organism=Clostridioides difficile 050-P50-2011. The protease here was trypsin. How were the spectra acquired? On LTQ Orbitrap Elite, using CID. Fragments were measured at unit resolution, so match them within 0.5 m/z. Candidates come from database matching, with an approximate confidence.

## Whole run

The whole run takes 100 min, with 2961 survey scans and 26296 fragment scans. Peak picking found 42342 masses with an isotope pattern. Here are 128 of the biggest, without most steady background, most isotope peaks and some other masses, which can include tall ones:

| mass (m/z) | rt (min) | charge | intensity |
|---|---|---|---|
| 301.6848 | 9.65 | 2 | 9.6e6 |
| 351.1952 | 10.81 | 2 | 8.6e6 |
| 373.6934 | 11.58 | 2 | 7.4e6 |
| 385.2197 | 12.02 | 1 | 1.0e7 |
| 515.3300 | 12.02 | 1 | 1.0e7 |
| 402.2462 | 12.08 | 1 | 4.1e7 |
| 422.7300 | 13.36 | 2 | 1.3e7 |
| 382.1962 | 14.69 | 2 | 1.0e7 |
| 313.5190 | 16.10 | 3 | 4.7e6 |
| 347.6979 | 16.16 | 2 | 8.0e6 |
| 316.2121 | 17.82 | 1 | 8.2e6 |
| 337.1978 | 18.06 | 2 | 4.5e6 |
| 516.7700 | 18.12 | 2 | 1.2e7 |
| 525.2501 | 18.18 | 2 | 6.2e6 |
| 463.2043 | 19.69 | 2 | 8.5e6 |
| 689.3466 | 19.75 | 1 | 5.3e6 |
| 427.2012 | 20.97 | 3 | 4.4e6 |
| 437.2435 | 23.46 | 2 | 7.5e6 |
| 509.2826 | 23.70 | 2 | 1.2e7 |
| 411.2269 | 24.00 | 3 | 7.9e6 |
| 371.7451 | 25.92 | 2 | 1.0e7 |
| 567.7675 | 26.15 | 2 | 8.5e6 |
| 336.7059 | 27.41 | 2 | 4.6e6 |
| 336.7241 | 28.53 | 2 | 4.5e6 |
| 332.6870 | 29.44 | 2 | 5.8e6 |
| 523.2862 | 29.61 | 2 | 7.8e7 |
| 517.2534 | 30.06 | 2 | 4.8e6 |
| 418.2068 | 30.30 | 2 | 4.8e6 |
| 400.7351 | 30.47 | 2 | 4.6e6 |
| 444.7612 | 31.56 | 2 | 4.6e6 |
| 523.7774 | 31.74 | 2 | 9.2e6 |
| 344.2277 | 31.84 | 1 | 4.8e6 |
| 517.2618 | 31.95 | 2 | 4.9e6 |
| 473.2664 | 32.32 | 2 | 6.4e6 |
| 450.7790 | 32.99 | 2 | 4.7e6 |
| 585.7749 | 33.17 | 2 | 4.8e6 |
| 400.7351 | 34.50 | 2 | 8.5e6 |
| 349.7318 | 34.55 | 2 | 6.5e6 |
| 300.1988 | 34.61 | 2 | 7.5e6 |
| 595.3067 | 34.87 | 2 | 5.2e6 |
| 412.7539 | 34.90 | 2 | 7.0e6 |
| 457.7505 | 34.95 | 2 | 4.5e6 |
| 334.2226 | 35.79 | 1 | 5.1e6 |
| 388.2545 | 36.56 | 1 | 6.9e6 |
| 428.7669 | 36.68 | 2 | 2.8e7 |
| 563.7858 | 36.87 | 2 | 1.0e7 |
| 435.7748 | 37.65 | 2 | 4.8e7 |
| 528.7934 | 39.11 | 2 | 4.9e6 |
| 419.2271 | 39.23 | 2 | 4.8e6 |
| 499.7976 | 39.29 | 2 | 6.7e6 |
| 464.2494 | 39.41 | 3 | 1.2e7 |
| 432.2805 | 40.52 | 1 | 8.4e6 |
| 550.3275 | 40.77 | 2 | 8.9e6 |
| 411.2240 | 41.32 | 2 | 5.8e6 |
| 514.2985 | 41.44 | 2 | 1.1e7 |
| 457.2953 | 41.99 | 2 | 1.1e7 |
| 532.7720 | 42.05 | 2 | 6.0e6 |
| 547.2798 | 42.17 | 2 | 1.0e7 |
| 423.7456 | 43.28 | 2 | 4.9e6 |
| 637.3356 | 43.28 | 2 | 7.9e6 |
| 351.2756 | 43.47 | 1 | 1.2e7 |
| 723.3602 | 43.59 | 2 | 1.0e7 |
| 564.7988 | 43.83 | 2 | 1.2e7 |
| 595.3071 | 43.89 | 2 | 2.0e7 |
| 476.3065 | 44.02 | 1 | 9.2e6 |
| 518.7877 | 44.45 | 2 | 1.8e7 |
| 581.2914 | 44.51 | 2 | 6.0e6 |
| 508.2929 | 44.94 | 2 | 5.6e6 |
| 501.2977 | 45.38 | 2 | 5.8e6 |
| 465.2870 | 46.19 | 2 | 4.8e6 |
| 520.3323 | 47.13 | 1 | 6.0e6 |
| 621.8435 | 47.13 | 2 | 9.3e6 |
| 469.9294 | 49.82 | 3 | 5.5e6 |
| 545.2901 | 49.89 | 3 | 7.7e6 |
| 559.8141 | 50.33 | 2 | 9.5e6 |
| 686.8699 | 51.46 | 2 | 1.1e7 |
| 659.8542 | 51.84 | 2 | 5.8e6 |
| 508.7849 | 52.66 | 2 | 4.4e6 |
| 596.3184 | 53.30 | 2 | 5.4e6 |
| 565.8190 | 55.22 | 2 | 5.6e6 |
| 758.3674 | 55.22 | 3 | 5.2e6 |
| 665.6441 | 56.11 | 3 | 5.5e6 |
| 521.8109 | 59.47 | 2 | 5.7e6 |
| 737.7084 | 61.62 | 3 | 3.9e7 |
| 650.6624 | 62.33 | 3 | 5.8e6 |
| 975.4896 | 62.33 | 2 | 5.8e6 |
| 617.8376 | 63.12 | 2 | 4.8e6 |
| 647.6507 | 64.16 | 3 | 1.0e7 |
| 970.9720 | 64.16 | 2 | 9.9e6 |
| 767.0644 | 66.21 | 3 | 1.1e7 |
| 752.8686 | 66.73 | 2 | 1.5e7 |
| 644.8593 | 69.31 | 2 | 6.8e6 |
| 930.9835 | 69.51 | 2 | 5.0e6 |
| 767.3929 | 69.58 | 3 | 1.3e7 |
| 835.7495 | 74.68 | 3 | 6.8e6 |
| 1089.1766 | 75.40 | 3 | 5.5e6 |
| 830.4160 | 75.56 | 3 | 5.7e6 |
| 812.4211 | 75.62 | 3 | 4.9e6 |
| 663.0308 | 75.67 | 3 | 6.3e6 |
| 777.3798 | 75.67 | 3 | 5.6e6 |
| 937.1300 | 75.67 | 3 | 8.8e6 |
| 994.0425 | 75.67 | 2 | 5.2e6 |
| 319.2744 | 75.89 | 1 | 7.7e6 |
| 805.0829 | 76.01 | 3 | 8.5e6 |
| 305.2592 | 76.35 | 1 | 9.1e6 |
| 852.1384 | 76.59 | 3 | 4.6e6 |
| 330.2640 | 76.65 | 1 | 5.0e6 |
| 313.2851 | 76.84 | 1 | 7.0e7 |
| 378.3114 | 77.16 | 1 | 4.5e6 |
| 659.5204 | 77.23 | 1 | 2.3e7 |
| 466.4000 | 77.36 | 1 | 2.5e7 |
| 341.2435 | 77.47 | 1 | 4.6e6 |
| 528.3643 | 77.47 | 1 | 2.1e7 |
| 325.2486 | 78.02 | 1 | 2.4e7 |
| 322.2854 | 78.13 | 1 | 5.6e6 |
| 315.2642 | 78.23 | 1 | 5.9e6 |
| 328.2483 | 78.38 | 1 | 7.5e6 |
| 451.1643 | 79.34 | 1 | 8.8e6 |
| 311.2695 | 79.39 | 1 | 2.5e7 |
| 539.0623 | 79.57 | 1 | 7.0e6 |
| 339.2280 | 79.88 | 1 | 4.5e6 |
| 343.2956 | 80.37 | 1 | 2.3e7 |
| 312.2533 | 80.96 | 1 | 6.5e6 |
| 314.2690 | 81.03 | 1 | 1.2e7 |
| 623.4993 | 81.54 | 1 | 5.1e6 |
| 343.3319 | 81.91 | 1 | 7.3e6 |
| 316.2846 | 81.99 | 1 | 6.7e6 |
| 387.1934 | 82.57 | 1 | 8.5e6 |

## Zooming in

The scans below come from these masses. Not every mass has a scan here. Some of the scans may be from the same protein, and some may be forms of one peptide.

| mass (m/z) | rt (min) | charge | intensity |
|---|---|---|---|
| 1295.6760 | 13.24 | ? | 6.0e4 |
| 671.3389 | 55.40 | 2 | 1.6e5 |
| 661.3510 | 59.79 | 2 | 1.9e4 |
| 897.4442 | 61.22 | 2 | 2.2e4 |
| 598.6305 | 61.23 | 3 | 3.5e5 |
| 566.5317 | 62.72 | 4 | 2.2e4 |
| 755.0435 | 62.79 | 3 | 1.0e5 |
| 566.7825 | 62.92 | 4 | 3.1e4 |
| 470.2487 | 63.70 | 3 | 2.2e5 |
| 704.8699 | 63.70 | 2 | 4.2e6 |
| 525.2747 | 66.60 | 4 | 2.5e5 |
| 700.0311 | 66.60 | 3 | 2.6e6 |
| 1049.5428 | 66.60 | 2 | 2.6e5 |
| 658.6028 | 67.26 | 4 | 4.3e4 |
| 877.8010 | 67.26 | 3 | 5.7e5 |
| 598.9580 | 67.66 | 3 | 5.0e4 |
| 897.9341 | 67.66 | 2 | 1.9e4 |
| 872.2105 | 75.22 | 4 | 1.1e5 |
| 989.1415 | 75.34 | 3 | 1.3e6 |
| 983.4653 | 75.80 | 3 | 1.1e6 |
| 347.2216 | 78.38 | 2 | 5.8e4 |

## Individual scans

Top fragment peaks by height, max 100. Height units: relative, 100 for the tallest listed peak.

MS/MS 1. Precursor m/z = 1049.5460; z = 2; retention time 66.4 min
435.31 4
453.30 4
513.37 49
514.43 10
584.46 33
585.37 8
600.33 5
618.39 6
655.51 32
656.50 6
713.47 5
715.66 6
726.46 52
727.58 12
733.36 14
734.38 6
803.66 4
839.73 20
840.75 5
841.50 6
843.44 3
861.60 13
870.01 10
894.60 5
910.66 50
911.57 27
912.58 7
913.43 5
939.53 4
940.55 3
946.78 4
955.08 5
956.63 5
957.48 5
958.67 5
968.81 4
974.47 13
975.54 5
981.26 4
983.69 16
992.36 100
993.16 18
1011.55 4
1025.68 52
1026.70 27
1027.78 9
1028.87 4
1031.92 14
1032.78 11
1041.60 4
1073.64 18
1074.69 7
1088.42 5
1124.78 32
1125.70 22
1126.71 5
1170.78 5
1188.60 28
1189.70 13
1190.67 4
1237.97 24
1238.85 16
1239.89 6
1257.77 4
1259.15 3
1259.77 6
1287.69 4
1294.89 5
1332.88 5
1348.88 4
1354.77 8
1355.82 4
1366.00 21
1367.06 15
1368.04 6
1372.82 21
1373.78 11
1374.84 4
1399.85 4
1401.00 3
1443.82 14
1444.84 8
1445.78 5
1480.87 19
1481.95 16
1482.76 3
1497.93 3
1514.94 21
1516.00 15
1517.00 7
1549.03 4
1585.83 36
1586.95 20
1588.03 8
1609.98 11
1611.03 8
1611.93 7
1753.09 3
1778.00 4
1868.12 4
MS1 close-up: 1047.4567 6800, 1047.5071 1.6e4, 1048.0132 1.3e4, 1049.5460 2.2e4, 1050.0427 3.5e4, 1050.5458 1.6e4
ID: DGSTKEDQLVDALAAAPIAGR
Assignment confidence: 0.99
Annotation: 513.37 y5, 514.43 y5 isotope, 584.46 y6, 585.37 y6 isotope, 600.33 b6-H2O, 618.39 b6, 655.51 y7, 656.50 y7 isotope, 726.46 y8, 727.58 y8 isotope, 733.36 b7, 734.38 b7 isotope, 839.73 y9, 840.75 y9 isotope, 843.44 b8-H2O, 861.60 b8, 910.66 y10, 911.57 y10 isotope, 956.63 b9-H2O, 957.48 b9-NH3, 974.47 b9, 975.54 b9 isotope, 992.36 y20++, 1025.68 y11, 1026.70 y11 isotope, 1073.64 b10, 1074.69 b10 isotope, 1124.78 y12, 1125.70 y12 isotope, 1170.78 b11-H2O, 1188.60 b11, 1189.70 b11 isotope, 1237.97 y13, 1238.85 y13 isotope, 1259.77 b12, 1348.88 y14-NH3, 1354.77 b13-H2O, 1366.00 y14, 1367.06 y14 isotope, 1372.82 b13, 1373.78 b13 isotope, 1443.82 b14, 1444.84 b14 isotope, 1480.87 y15, 1481.95 y15 isotope, 1497.93 b15-NH3, 1514.94 b15, 1516.00 b15 isotope, 1585.83 b16, 1586.95 b16 isotope, 1609.98 y16, 1611.03 y16 isotope, 1778.00 b18-H2O

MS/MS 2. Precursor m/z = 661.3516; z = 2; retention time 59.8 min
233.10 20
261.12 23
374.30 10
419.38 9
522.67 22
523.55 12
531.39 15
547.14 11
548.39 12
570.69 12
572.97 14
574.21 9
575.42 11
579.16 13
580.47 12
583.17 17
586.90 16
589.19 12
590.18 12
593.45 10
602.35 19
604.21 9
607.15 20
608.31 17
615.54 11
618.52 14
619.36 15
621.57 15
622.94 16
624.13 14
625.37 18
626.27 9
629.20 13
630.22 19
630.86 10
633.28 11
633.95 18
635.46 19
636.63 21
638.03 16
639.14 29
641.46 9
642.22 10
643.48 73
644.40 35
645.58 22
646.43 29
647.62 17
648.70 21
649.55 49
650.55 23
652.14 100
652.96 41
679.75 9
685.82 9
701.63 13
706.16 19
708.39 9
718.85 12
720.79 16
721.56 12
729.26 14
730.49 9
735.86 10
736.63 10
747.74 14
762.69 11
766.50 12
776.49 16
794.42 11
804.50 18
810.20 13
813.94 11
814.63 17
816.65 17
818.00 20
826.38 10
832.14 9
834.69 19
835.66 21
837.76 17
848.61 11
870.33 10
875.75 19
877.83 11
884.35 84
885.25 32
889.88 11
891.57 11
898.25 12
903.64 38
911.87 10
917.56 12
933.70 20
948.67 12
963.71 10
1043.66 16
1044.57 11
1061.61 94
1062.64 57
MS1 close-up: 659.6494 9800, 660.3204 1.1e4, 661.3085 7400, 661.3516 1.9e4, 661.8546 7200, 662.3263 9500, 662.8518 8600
ID: FLGTSDVDIIGGK
Assignment confidence: 0.99
Annotation: 233.10 a2, 261.12 y3 or b2, 374.30 y4, 419.38 b4, 602.35 y6, 652.14 prec-H2O++, 701.63 y7, 816.65 y8, 903.64 y9, 1043.66 b10-H2O or y11-H2O, 1061.61 y11, 1062.64 y11 isotope

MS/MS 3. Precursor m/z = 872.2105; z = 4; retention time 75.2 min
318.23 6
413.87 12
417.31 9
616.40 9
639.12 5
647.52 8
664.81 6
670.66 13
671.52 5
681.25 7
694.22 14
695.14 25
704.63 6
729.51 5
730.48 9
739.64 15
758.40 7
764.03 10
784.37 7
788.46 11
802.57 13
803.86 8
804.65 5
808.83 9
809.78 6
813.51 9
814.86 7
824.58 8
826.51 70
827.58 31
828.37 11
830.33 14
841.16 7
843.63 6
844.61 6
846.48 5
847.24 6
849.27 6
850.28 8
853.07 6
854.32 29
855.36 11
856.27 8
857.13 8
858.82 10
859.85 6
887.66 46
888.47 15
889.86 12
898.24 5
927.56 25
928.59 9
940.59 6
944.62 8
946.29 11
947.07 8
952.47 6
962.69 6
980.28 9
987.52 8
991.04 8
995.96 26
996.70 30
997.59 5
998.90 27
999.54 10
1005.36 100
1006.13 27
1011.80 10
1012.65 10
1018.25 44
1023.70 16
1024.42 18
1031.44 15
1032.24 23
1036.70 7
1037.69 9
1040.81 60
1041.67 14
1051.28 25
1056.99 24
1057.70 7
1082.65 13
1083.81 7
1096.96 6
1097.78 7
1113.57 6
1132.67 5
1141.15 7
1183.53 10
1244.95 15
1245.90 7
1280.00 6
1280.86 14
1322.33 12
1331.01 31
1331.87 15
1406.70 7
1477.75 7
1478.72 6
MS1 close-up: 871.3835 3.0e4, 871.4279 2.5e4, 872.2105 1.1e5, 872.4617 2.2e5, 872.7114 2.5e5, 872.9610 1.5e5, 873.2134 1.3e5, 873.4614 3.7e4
ID: AFVVGGTGLADAM[Oxidation]SIAPVASQLKDGDATPIVVVDGK
Assignment confidence: 0.90
Annotation: 318.23 b3, 413.87 y8++, 417.31 b4, 616.40 y6, 670.66 y20+++, 694.22 y21+++, 729.51 y7, 764.03 y15++, 784.37 b9-H2O, 802.57 b9, 826.51 y8, 827.58 y8 isotope, 927.56 y9, 928.59 y9 isotope, 1005.36 y20++, 1040.81 y21++, 1113.57 y11, 1244.95 b26++, 1331.01 b28++, 1406.70 b15, 1477.75 b16, 1478.72 b16 isotope

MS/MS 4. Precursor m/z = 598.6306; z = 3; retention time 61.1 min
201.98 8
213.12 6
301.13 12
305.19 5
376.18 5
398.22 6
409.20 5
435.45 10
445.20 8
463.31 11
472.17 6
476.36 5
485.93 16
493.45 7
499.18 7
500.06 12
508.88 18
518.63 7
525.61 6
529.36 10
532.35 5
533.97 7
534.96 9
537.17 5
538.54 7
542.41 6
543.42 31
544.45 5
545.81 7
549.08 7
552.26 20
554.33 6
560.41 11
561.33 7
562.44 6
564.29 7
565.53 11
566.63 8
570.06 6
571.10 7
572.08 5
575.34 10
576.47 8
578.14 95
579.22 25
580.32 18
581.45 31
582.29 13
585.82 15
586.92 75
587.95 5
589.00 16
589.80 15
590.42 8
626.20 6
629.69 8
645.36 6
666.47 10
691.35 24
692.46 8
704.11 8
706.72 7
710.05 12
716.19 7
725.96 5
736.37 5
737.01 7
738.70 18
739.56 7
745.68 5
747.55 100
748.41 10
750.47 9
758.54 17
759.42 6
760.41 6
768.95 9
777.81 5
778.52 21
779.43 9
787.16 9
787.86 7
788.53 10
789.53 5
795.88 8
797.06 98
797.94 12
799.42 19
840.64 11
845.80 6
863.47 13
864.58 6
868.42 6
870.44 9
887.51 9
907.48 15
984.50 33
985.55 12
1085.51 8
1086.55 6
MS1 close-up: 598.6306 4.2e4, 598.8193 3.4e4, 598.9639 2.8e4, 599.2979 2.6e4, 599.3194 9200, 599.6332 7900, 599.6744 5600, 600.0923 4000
ID: NSVSKEIEESIDSATGK
Assignment confidence: 0.99
Annotation: 201.98 b2, 301.13 b3, 305.19 y3, 376.18 y4, 435.45 b8-H2O++, 445.20 y5-H2O or y9-H2O++, 463.31 y5, 508.88 b9++, 543.42 b10-H2O++, 552.26 b10++, 575.34 y11++, 578.14 y6, 579.22 y6 isotope, 645.36 b6, 666.47 b12++, 691.35 y7, 692.46 y7 isotope, 704.11 y13++, 710.05 b13++, 747.55 y14++, 758.54 b7, 759.42 b7 isotope, 778.52 y8, 779.43 y8 isotope, 795.88 b15++, 797.06 y15++, 840.64 y16++, 887.51 b8, 907.48 y9, 1085.51 b10-H2O

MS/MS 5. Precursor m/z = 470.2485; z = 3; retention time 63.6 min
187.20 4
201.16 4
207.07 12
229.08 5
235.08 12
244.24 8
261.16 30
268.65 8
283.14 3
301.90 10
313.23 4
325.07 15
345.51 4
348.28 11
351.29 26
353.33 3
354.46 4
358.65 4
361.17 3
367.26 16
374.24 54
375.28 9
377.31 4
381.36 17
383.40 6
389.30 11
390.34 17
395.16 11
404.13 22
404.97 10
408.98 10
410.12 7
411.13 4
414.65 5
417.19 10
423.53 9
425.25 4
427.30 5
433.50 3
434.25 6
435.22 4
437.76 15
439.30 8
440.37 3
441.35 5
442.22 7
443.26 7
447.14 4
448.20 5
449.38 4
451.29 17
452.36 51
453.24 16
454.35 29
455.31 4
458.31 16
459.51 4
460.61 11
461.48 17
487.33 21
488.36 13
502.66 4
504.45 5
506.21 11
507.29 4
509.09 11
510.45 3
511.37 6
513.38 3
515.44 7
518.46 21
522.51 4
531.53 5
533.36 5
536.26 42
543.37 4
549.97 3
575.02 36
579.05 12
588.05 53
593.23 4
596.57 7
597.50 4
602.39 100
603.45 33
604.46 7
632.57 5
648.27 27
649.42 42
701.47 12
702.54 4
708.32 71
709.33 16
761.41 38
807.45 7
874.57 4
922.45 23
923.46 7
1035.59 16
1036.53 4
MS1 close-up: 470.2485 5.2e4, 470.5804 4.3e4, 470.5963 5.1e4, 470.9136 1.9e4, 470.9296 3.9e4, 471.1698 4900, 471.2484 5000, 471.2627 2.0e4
Against scan 2, the neutral mass is about 87.04 Da heavier. The peaks in common include scan 2's y4, y6 and y7. Moved by the same mass: scan 2's b4 to 506.21 (b5 here).
ID: SFLGTSDVDIIGGK
Assignment confidence: 0.99
Annotation: 207.07 a2, 235.08 b2, 261.16 y3, 301.90 y6++, 348.28 b3, 351.29 y7++, 374.24 y4, 375.28 y4 isotope, 395.16 b8-H2O++, 404.13 b8++, 408.98 y8++, 452.36 y9++, 487.33 y5, 506.21 b5, 507.29 b5 isotope, 518.46 b10++, 575.02 b11++, 588.05 y12++, 593.23 b6, 602.39 y6, 701.47 y7, 702.54 y7 isotope, 708.32 b7, 709.33 b7 isotope, 807.45 b8, 922.45 b9, 923.46 b9 isotope, 1035.59 b10, 1036.53 b10 isotope

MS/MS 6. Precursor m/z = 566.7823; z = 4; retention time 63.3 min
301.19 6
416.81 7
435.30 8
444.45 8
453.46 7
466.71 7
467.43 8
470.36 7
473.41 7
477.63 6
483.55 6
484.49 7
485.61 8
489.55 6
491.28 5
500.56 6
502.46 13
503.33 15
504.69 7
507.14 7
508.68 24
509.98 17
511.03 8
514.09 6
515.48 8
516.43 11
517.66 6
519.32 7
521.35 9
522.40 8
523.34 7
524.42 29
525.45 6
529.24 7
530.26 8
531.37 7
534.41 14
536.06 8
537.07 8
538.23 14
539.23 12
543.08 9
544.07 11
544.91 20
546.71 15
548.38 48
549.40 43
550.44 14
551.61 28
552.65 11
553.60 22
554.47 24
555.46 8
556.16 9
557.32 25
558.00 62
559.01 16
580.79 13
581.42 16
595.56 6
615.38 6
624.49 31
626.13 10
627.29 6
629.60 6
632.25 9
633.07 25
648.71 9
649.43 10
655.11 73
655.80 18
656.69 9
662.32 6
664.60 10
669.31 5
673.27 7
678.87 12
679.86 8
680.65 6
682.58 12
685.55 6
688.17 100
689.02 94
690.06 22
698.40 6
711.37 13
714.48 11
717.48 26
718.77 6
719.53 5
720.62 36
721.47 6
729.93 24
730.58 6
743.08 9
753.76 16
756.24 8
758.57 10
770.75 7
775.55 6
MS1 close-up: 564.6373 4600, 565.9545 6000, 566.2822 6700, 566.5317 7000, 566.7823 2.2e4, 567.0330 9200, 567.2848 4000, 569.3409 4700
ID: NSVSKEIEESIDSATGKTPDR picked at isotope +1
Assignment confidence: 0.98
Annotation: 301.19 b3, 444.45 b8++, 524.42 y10++, 580.79 y11++, 624.49 y12++, 655.11 y18+++, 673.27 y6, 688.17 y19+++

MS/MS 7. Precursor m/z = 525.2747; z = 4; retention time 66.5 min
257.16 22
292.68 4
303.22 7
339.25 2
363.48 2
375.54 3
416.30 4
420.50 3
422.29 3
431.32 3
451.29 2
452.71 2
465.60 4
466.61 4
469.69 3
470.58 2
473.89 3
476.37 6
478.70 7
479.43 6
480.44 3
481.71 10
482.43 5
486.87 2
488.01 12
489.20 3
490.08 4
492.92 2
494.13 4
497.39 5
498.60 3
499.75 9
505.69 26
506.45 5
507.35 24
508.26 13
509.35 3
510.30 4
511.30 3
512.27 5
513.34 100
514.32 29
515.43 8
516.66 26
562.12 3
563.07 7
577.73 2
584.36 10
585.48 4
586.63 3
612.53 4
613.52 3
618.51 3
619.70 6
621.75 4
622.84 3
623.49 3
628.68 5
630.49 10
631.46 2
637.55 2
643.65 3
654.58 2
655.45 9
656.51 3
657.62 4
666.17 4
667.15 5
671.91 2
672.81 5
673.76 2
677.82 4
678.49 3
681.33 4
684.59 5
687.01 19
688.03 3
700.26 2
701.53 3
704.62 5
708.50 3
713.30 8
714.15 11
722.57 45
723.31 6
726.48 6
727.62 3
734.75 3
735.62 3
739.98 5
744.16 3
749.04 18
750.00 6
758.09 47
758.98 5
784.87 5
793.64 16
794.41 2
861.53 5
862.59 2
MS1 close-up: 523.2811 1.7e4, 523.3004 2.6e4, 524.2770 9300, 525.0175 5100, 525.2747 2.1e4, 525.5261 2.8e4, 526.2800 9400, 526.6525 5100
Same neutral mass as scan 1, in a different charge state and at about the same time. The peaks in common include scan 1's y5, y6, y7 and y8.
ID: DGSTKEDQLVDALAAAPIAGR
Assignment confidence: 0.99
Annotation: 257.16 y5++, 303.22 y3, 416.30 y4, 488.01 b9++, 513.34 y5, 514.32 y5 isotope, 584.36 y6, 585.48 y6 isotope, 630.49 b12++, 655.45 y7, 656.51 y7 isotope, 687.01 b13++, 713.30 b14-H2O++, 722.57 b14++, 726.48 y8, 727.62 y8 isotope, 749.04 b15-H2O++, 758.09 b15++, 793.64 b16++

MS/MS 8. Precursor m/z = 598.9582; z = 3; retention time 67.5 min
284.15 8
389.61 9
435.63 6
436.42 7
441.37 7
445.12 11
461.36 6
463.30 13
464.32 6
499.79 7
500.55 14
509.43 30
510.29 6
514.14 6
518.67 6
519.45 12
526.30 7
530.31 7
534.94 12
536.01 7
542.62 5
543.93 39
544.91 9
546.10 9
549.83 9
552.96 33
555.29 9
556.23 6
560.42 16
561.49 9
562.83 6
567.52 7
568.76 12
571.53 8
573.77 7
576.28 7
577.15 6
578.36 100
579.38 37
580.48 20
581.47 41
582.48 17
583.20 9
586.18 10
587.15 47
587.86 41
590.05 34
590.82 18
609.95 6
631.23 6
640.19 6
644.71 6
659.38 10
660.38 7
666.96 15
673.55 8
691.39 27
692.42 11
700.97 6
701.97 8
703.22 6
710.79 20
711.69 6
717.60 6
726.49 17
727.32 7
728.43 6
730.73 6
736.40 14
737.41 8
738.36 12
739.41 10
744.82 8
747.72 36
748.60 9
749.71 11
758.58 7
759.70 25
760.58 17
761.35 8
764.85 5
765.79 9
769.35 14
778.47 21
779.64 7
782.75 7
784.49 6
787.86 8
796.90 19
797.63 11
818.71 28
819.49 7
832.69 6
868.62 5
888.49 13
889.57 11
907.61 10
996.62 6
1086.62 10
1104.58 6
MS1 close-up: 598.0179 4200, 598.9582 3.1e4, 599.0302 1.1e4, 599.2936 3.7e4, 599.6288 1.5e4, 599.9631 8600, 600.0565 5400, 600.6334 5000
Against scan 4, this peptide measures about 0.98 Da heavier. The peaks in common include scan 4's b12++, y5, y6, y7, y8, y9 and y14++.
ID: N[Deamidated]SVSKEIEESIDSATGK
Assignment confidence: 0.95
Annotation: 284.15 b3-H2O, 463.30 y5, 464.32 y5 isotope, 509.43 b9++, 543.93 b10-H2O++, 552.96 b10++, 560.42 y6-H2O, 578.36 y6, 579.38 y6 isotope, 666.96 b12++, 691.39 y7, 692.42 y7 isotope, 710.79 b13++, 747.72 y14++, 778.47 y8, 779.64 y8 isotope, 888.49 b8, 907.61 y9, 1104.58 b10

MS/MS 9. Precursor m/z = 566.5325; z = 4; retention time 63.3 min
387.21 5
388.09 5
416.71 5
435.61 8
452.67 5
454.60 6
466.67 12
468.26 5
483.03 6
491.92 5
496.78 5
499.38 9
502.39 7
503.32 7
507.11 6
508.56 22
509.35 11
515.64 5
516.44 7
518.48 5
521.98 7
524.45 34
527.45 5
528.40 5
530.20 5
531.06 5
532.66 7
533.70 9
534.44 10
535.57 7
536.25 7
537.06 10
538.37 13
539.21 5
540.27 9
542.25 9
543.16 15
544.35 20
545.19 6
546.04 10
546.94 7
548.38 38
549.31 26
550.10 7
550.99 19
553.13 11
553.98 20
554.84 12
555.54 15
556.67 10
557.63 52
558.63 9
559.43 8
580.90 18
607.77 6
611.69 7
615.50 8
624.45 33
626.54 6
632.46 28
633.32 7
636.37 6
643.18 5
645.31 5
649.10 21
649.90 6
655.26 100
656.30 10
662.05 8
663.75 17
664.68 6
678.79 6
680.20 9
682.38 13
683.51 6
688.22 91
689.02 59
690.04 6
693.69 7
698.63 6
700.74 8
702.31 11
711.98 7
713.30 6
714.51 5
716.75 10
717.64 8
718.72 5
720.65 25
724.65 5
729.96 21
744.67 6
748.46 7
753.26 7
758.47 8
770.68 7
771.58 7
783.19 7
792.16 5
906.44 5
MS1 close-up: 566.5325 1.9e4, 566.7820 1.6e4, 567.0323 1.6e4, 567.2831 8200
ID: NSVSKEIEESIDSATGKTPDR
Assignment confidence: 0.98
Annotation: 387.21 y3, 524.45 y10++, 580.90 y11++, 624.45 y12++, 645.31 b6, 655.26 y18+++, 688.22 y19+++, 758.47 b7

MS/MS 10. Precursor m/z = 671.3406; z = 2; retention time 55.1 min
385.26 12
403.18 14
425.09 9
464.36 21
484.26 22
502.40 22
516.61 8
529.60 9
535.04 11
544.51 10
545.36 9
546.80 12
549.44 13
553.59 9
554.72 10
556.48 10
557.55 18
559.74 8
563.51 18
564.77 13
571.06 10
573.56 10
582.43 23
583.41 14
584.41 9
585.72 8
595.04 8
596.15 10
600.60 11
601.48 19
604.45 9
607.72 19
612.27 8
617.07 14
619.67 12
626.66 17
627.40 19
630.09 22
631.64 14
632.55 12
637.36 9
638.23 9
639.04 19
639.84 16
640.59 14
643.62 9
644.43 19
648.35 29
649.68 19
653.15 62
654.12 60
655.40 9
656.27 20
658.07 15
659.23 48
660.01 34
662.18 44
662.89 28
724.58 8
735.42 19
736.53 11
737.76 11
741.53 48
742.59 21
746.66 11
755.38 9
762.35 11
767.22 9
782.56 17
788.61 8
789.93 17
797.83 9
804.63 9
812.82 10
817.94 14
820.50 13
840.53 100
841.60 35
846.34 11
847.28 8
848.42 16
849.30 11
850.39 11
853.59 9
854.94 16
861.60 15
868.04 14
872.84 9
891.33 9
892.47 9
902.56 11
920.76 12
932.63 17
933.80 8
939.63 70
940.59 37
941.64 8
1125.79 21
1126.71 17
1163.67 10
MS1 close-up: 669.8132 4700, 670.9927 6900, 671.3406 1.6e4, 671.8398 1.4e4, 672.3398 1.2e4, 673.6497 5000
ID: TDGEVVNYFVAK
Assignment confidence: 0.99
Annotation: 385.26 b4-H2O, 403.18 b4, 464.36 y4, 484.26 b5-H2O, 502.40 b5, 601.48 b6, 627.40 y5, 662.18 prec-H2O++, 741.53 y6, 742.59 y6 isotope, 840.53 y7, 841.60 y7 isotope, 939.63 y8, 940.59 y8 isotope, 1125.79 y10, 1126.71 y10 isotope

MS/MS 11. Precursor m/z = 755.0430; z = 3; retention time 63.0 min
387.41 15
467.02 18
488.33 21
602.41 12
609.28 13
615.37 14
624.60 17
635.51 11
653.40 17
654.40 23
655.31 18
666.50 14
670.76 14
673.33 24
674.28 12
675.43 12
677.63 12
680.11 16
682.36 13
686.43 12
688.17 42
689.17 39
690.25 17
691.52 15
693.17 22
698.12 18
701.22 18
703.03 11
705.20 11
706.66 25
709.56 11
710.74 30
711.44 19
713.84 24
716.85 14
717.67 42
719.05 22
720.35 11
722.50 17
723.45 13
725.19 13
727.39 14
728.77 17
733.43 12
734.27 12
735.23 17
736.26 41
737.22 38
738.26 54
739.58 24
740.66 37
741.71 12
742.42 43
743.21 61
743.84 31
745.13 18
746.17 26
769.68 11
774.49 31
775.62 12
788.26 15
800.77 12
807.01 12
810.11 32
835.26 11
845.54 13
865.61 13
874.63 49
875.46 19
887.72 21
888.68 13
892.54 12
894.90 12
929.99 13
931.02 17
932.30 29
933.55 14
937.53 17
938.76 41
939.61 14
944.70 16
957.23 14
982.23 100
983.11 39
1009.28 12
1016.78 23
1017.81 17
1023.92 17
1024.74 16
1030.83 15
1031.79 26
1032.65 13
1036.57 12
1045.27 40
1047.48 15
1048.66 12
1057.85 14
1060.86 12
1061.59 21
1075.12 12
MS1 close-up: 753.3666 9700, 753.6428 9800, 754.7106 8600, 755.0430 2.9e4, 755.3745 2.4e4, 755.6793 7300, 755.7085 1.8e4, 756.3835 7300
Compared with scan 4, this peptide measures about 469.24 Da heavier. Recurring here: that scan's b12++. Shifted by that mass, divided by the ion's charge: that scan's y3 to 774.49 (y7 here), y4 to 845.54 (y8 here), y6 to 1047.48 (y10 here), y11++ to 810.11 (y15++ here), y14++ to 982.23 (y18++ here).
ID: NSVSKEIEESIDSATGKTPDR
Assignment confidence: 0.99
Annotation: 666.50 b12++, 673.33 y6, 674.28 y6 isotope, 688.17 y19+++, 774.49 y7, 775.62 y7 isotope, 810.11 y15++, 845.54 y8, 874.63 y16++, 938.76 y17++ or b18++, 982.23 y18++, 1045.27 b20++, 1047.48 y10, 1048.66 y10 isotope, 1075.12 y20++

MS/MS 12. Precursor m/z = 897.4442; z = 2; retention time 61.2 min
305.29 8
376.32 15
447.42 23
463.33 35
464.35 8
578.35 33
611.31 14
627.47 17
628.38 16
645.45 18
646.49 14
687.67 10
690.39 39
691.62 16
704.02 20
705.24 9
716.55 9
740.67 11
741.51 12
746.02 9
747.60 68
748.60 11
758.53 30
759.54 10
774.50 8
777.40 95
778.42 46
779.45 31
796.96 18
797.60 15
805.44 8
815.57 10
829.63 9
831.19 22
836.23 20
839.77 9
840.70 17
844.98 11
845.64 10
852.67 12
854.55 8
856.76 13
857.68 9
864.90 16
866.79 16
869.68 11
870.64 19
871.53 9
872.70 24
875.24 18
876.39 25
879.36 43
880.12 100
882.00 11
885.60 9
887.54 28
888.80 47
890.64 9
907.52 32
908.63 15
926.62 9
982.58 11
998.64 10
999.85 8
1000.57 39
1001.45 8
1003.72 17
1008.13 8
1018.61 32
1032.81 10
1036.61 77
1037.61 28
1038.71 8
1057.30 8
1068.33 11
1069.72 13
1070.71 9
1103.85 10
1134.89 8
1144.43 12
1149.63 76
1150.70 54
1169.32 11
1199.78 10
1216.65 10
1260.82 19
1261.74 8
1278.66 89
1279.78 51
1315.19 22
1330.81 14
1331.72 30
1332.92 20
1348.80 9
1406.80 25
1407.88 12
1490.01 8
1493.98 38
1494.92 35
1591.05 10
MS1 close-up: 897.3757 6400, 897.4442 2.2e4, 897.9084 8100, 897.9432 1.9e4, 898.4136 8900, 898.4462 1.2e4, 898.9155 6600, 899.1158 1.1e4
The same neutral mass as scan 4, at another charge and at about the same time. Shared peaks include scan 4's y5, y6, y8, y9, y13++, y14++, y15++ and y16++.
ID: NSVSKEIEESIDSATGK
Assignment confidence: 0.99
Annotation: 305.29 y3, 376.32 y4, 463.33 y5, 464.35 y5 isotope, 578.35 y6, 627.47 b6-H2O, 645.45 b6, 704.02 y13++, 741.51 b7-NH3, 747.60 y14++, 758.53 b7, 759.54 b7 isotope, 778.42 y8, 796.96 y15++, 840.70 y16++, 887.54 b8, 888.80 prec-H2O++, 907.52 y9, 908.63 y9 isotope, 998.64 b9-H2O, 1036.61 y10, 1037.61 y10 isotope, 1149.63 y11, 1150.70 y11 isotope, 1216.65 b11, 1278.66 y12, 1279.78 y12 isotope, 1331.72 b12, 1332.92 b12 isotope, 1406.80 y13, 1407.88 y13 isotope, 1493.98 y14, 1494.92 y14 isotope

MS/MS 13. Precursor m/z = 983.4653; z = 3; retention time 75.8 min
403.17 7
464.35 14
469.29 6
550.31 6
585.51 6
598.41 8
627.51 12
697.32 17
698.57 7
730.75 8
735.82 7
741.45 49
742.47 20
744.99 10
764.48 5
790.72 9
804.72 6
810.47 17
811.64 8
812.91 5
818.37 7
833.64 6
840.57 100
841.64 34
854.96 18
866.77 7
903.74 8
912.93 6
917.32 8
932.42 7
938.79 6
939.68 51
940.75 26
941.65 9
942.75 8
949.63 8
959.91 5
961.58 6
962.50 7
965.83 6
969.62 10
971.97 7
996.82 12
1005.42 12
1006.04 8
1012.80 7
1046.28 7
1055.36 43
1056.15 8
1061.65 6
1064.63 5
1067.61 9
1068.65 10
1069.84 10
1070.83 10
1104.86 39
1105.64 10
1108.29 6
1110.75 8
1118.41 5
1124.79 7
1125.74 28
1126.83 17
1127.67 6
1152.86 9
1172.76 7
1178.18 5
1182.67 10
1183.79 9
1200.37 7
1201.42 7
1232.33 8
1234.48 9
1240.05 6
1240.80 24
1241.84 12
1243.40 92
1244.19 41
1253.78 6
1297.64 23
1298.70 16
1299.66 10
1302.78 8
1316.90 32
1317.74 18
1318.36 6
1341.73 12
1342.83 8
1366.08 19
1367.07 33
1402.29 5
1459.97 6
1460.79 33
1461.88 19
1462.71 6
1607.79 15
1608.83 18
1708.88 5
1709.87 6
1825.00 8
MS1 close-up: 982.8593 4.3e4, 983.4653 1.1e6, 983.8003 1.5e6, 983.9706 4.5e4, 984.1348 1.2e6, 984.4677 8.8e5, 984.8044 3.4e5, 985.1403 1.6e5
Compared with scan 10, this peptide measures about 1606.71 Da heavier. Recurring here: scan 10's y4, y5, y6, y7, y8 and y10.
ID: [Gln->pyro-Glu]-QATNAEVLKEDDYFTDGEVVNYFVAK
Assignment confidence: 0.99
Annotation: 464.35 y4, 469.29 b5, 598.41 b6, 627.51 y5, 697.32 b7, 741.45 y6, 742.47 y6 isotope, 744.99 y13++, 810.47 b8, 811.64 b8 isotope, 840.57 y7, 841.64 y7 isotope, 854.96 b15++, 903.74 b16-H2O++, 939.68 y8, 940.75 y8 isotope, 1005.42 b18++, 1055.36 b19++, 1067.61 b10, 1068.65 y9, 1104.86 b20++, 1125.74 y10, 1182.67 b11, 1183.79 b11 isotope, 1240.80 y11 or y21++, 1243.40 b22++, 1297.64 b12, 1298.70 b12 isotope, 1316.90 b23++, 1341.73 y12, 1342.83 y12 isotope, 1366.08 b24++, 1460.79 b13, 1461.88 b13 isotope, 1607.79 b14, 1608.83 b14 isotope, 1708.88 b15, 1709.87 b15 isotope

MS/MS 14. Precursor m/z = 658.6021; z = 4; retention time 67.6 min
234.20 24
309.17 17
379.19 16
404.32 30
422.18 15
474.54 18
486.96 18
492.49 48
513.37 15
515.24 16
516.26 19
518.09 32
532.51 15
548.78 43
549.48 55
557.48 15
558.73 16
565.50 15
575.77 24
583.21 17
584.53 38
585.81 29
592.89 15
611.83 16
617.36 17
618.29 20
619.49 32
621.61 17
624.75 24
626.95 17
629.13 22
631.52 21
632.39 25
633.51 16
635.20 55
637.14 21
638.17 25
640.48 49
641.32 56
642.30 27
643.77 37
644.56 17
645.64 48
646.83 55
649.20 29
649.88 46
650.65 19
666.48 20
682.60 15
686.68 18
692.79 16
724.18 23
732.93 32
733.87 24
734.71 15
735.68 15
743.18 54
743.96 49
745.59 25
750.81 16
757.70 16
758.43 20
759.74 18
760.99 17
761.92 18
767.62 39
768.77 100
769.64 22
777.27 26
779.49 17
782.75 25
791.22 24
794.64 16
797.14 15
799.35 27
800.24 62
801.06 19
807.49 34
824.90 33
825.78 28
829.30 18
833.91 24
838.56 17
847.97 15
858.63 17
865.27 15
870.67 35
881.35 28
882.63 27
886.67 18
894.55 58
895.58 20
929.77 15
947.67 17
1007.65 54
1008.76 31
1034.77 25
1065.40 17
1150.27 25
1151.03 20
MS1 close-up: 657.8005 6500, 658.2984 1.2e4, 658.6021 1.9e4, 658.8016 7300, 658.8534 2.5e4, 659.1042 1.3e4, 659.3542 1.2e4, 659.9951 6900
ID: FKESPAPIILATDTLSSDQNVAVSK
Assignment confidence: 0.99
Annotation: 234.20 y2, 379.19 b7++, 404.32 y4, 492.49 b9++ or b4, 548.78 b10++, 584.53 b11++, 617.36 y6, 624.75 y12++, 635.20 b12++, 682.60 y13++, 732.93 y14++, 743.18 b14++, 745.59 y7, 768.77 y15++, 824.90 y16++, 870.67 b8, 886.67 b17++, 947.67 y9, 1150.27 b22++

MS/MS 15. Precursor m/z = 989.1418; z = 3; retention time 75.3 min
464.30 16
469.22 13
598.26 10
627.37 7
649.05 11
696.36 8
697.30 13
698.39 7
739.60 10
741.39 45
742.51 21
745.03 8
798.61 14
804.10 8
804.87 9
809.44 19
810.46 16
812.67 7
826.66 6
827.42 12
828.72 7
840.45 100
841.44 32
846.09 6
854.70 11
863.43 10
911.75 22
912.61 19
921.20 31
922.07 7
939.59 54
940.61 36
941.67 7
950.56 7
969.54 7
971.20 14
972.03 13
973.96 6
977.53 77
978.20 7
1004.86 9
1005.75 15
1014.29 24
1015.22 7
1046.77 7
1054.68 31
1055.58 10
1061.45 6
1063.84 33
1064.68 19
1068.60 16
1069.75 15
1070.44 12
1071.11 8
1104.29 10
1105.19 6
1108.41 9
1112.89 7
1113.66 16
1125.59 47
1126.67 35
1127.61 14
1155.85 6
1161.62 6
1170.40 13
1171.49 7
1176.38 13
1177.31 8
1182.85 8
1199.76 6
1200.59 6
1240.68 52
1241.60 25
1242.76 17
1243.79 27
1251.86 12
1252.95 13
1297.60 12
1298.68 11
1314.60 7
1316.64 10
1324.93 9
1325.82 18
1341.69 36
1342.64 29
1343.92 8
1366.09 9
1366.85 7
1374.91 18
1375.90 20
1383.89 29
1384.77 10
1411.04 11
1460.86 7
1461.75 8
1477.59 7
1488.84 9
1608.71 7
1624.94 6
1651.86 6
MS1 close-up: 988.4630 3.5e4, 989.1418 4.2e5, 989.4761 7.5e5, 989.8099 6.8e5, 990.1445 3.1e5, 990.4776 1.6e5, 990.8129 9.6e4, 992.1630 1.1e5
Against scan 13, the neutral mass is about 17.03 Da heavier. Recurring here: scan 13's y5, y6, y7, y8, y9, y10, y12 and y13++. Moved by the same mass, divided by the ion's charge: that scan's b8 to 827.42, b12 to 1314.60, b13 to 1477.59, b15++ to 863.43, b18++ to 1014.29.
ID: QATNAEVLKEDDYFTDGEVVNYFVAK
Assignment confidence: 0.99
Annotation: 464.30 y4, 469.22 b5-NH3, 598.26 b6-NH3, 627.37 y5, 696.36 b7-H2O, 697.30 b7-NH3, 698.39 b7-NH3 isotope, 739.60 b13++, 741.39 y6, 742.51 y6 isotope, 745.03 y13++, 804.10 b14-H2O++, 809.44 b8-H2O, 826.66 y14++, 827.42 b8, 840.45 y7, 841.44 y7 isotope, 863.43 b15++, 921.20 b16++, 939.59 y8, 940.61 y8 isotope, 1014.29 b18++, 1054.68 b19-H2O++, 1063.84 b19++, 1068.60 y9, 1125.59 y10, 1176.38 y20++, 1240.68 y11 or y21++, 1251.86 b22++, 1297.60 b12-NH3, 1298.68 b12-NH3 isotope, 1314.60 b12, 1341.69 y12, 1342.64 y12 isotope, 1374.91 b24++ or y24-H2O++, 1383.89 y24++, 1477.59 b13, 1488.84 y13, 1651.86 y14

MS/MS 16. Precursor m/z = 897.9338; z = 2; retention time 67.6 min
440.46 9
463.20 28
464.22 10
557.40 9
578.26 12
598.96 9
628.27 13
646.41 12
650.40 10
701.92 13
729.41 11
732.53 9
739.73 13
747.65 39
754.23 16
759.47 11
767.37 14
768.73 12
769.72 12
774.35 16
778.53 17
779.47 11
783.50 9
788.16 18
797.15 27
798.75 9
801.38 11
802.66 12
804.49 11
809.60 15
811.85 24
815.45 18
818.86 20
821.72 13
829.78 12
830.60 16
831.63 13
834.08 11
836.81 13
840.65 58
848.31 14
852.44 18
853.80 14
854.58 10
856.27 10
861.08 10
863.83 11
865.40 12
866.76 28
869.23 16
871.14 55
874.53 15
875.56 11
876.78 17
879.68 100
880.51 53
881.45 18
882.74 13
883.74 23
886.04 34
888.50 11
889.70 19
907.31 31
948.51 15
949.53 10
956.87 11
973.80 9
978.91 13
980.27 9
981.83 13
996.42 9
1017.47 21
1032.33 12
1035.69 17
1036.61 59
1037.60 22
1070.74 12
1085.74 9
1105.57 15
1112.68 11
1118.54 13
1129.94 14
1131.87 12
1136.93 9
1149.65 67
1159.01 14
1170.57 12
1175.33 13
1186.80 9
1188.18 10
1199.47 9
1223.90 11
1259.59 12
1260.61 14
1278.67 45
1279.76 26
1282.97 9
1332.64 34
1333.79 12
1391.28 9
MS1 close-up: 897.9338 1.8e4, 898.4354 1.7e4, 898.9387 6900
The same neutral mass as scan 8, at another charge and at about the same time. The peaks in common include that scan's b8, y5, y6, y8, y9 and y14++.
ID: N[Deamidated]SVSKEIEESIDSATGK
Assignment confidence: 0.95
Annotation: 463.20 y5, 464.22 y5 isotope, 578.26 y6, 628.27 b6-H2O, 646.41 b6, 747.65 y14++, 759.47 b7, 778.53 y8, 779.47 y8 isotope, 840.65 y16++, 888.50 b8, 907.31 y9, 1017.47 b9, 1036.61 y10, 1037.60 y10 isotope, 1149.65 y11, 1278.67 y12, 1279.76 y12 isotope, 1332.64 b12, 1333.79 b12 isotope

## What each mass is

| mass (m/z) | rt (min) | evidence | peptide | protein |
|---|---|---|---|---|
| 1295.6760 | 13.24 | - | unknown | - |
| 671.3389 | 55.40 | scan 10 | TDGEVVNYFVAK | slpA |
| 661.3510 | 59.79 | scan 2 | FLGTSDVDIIGGK | slpA |
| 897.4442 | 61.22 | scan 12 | NSVSKEIEESIDSATGK | slpA |
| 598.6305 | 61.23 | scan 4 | NSVSKEIEESIDSATGK | slpA |
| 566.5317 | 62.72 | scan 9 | NSVSKEIEESIDSATGKTPDR | slpA |
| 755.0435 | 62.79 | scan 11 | NSVSKEIEESIDSATGKTPDR | slpA |
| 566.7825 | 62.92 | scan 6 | NSVSKEIEESIDSATGKTPDR picked at isotope +1 | slpA |
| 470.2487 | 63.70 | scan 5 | SFLGTSDVDIIGGK | slpA |
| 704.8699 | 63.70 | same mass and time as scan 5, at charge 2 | SFLGTSDVDIIGGK | slpA |
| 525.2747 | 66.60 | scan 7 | DGSTKEDQLVDALAAAPIAGR | slpA |
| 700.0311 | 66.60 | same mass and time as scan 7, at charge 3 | DGSTKEDQLVDALAAAPIAGR | slpA |
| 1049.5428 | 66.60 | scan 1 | DGSTKEDQLVDALAAAPIAGR | slpA |
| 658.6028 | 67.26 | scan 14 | FKESPAPIILATDTLSSDQNVAVSK | slpA |
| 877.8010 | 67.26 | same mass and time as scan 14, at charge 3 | FKESPAPIILATDTLSSDQNVAVSK | slpA |
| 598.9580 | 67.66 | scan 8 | N[Deamidated]SVSKEIEESIDSATGK | slpA |
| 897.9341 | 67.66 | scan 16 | N[Deamidated]SVSKEIEESIDSATGK | slpA |
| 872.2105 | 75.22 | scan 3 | AFVVGGTGLADAM[Oxidation]SIAPVASQLKDGDATPIVVVDGK | slpA |
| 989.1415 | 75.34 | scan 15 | QATNAEVLKEDDYFTDGEVVNYFVAK | slpA |
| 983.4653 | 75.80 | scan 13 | [Gln->pyro-Glu]-QATNAEVLKEDDYFTDGEVVNYFVAK | slpA |
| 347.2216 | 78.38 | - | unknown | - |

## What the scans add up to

- Scans 1, 2, 3, 4, 5, 6, 7, 8, 9, 10, 11, 12, 13, 14, 15 and 16: 9 peptides of Precursor of the S-layer proteins (slpA, Q183M8). These scans cover residues 531-566, 576-610 and 617-688 of its 719 residues.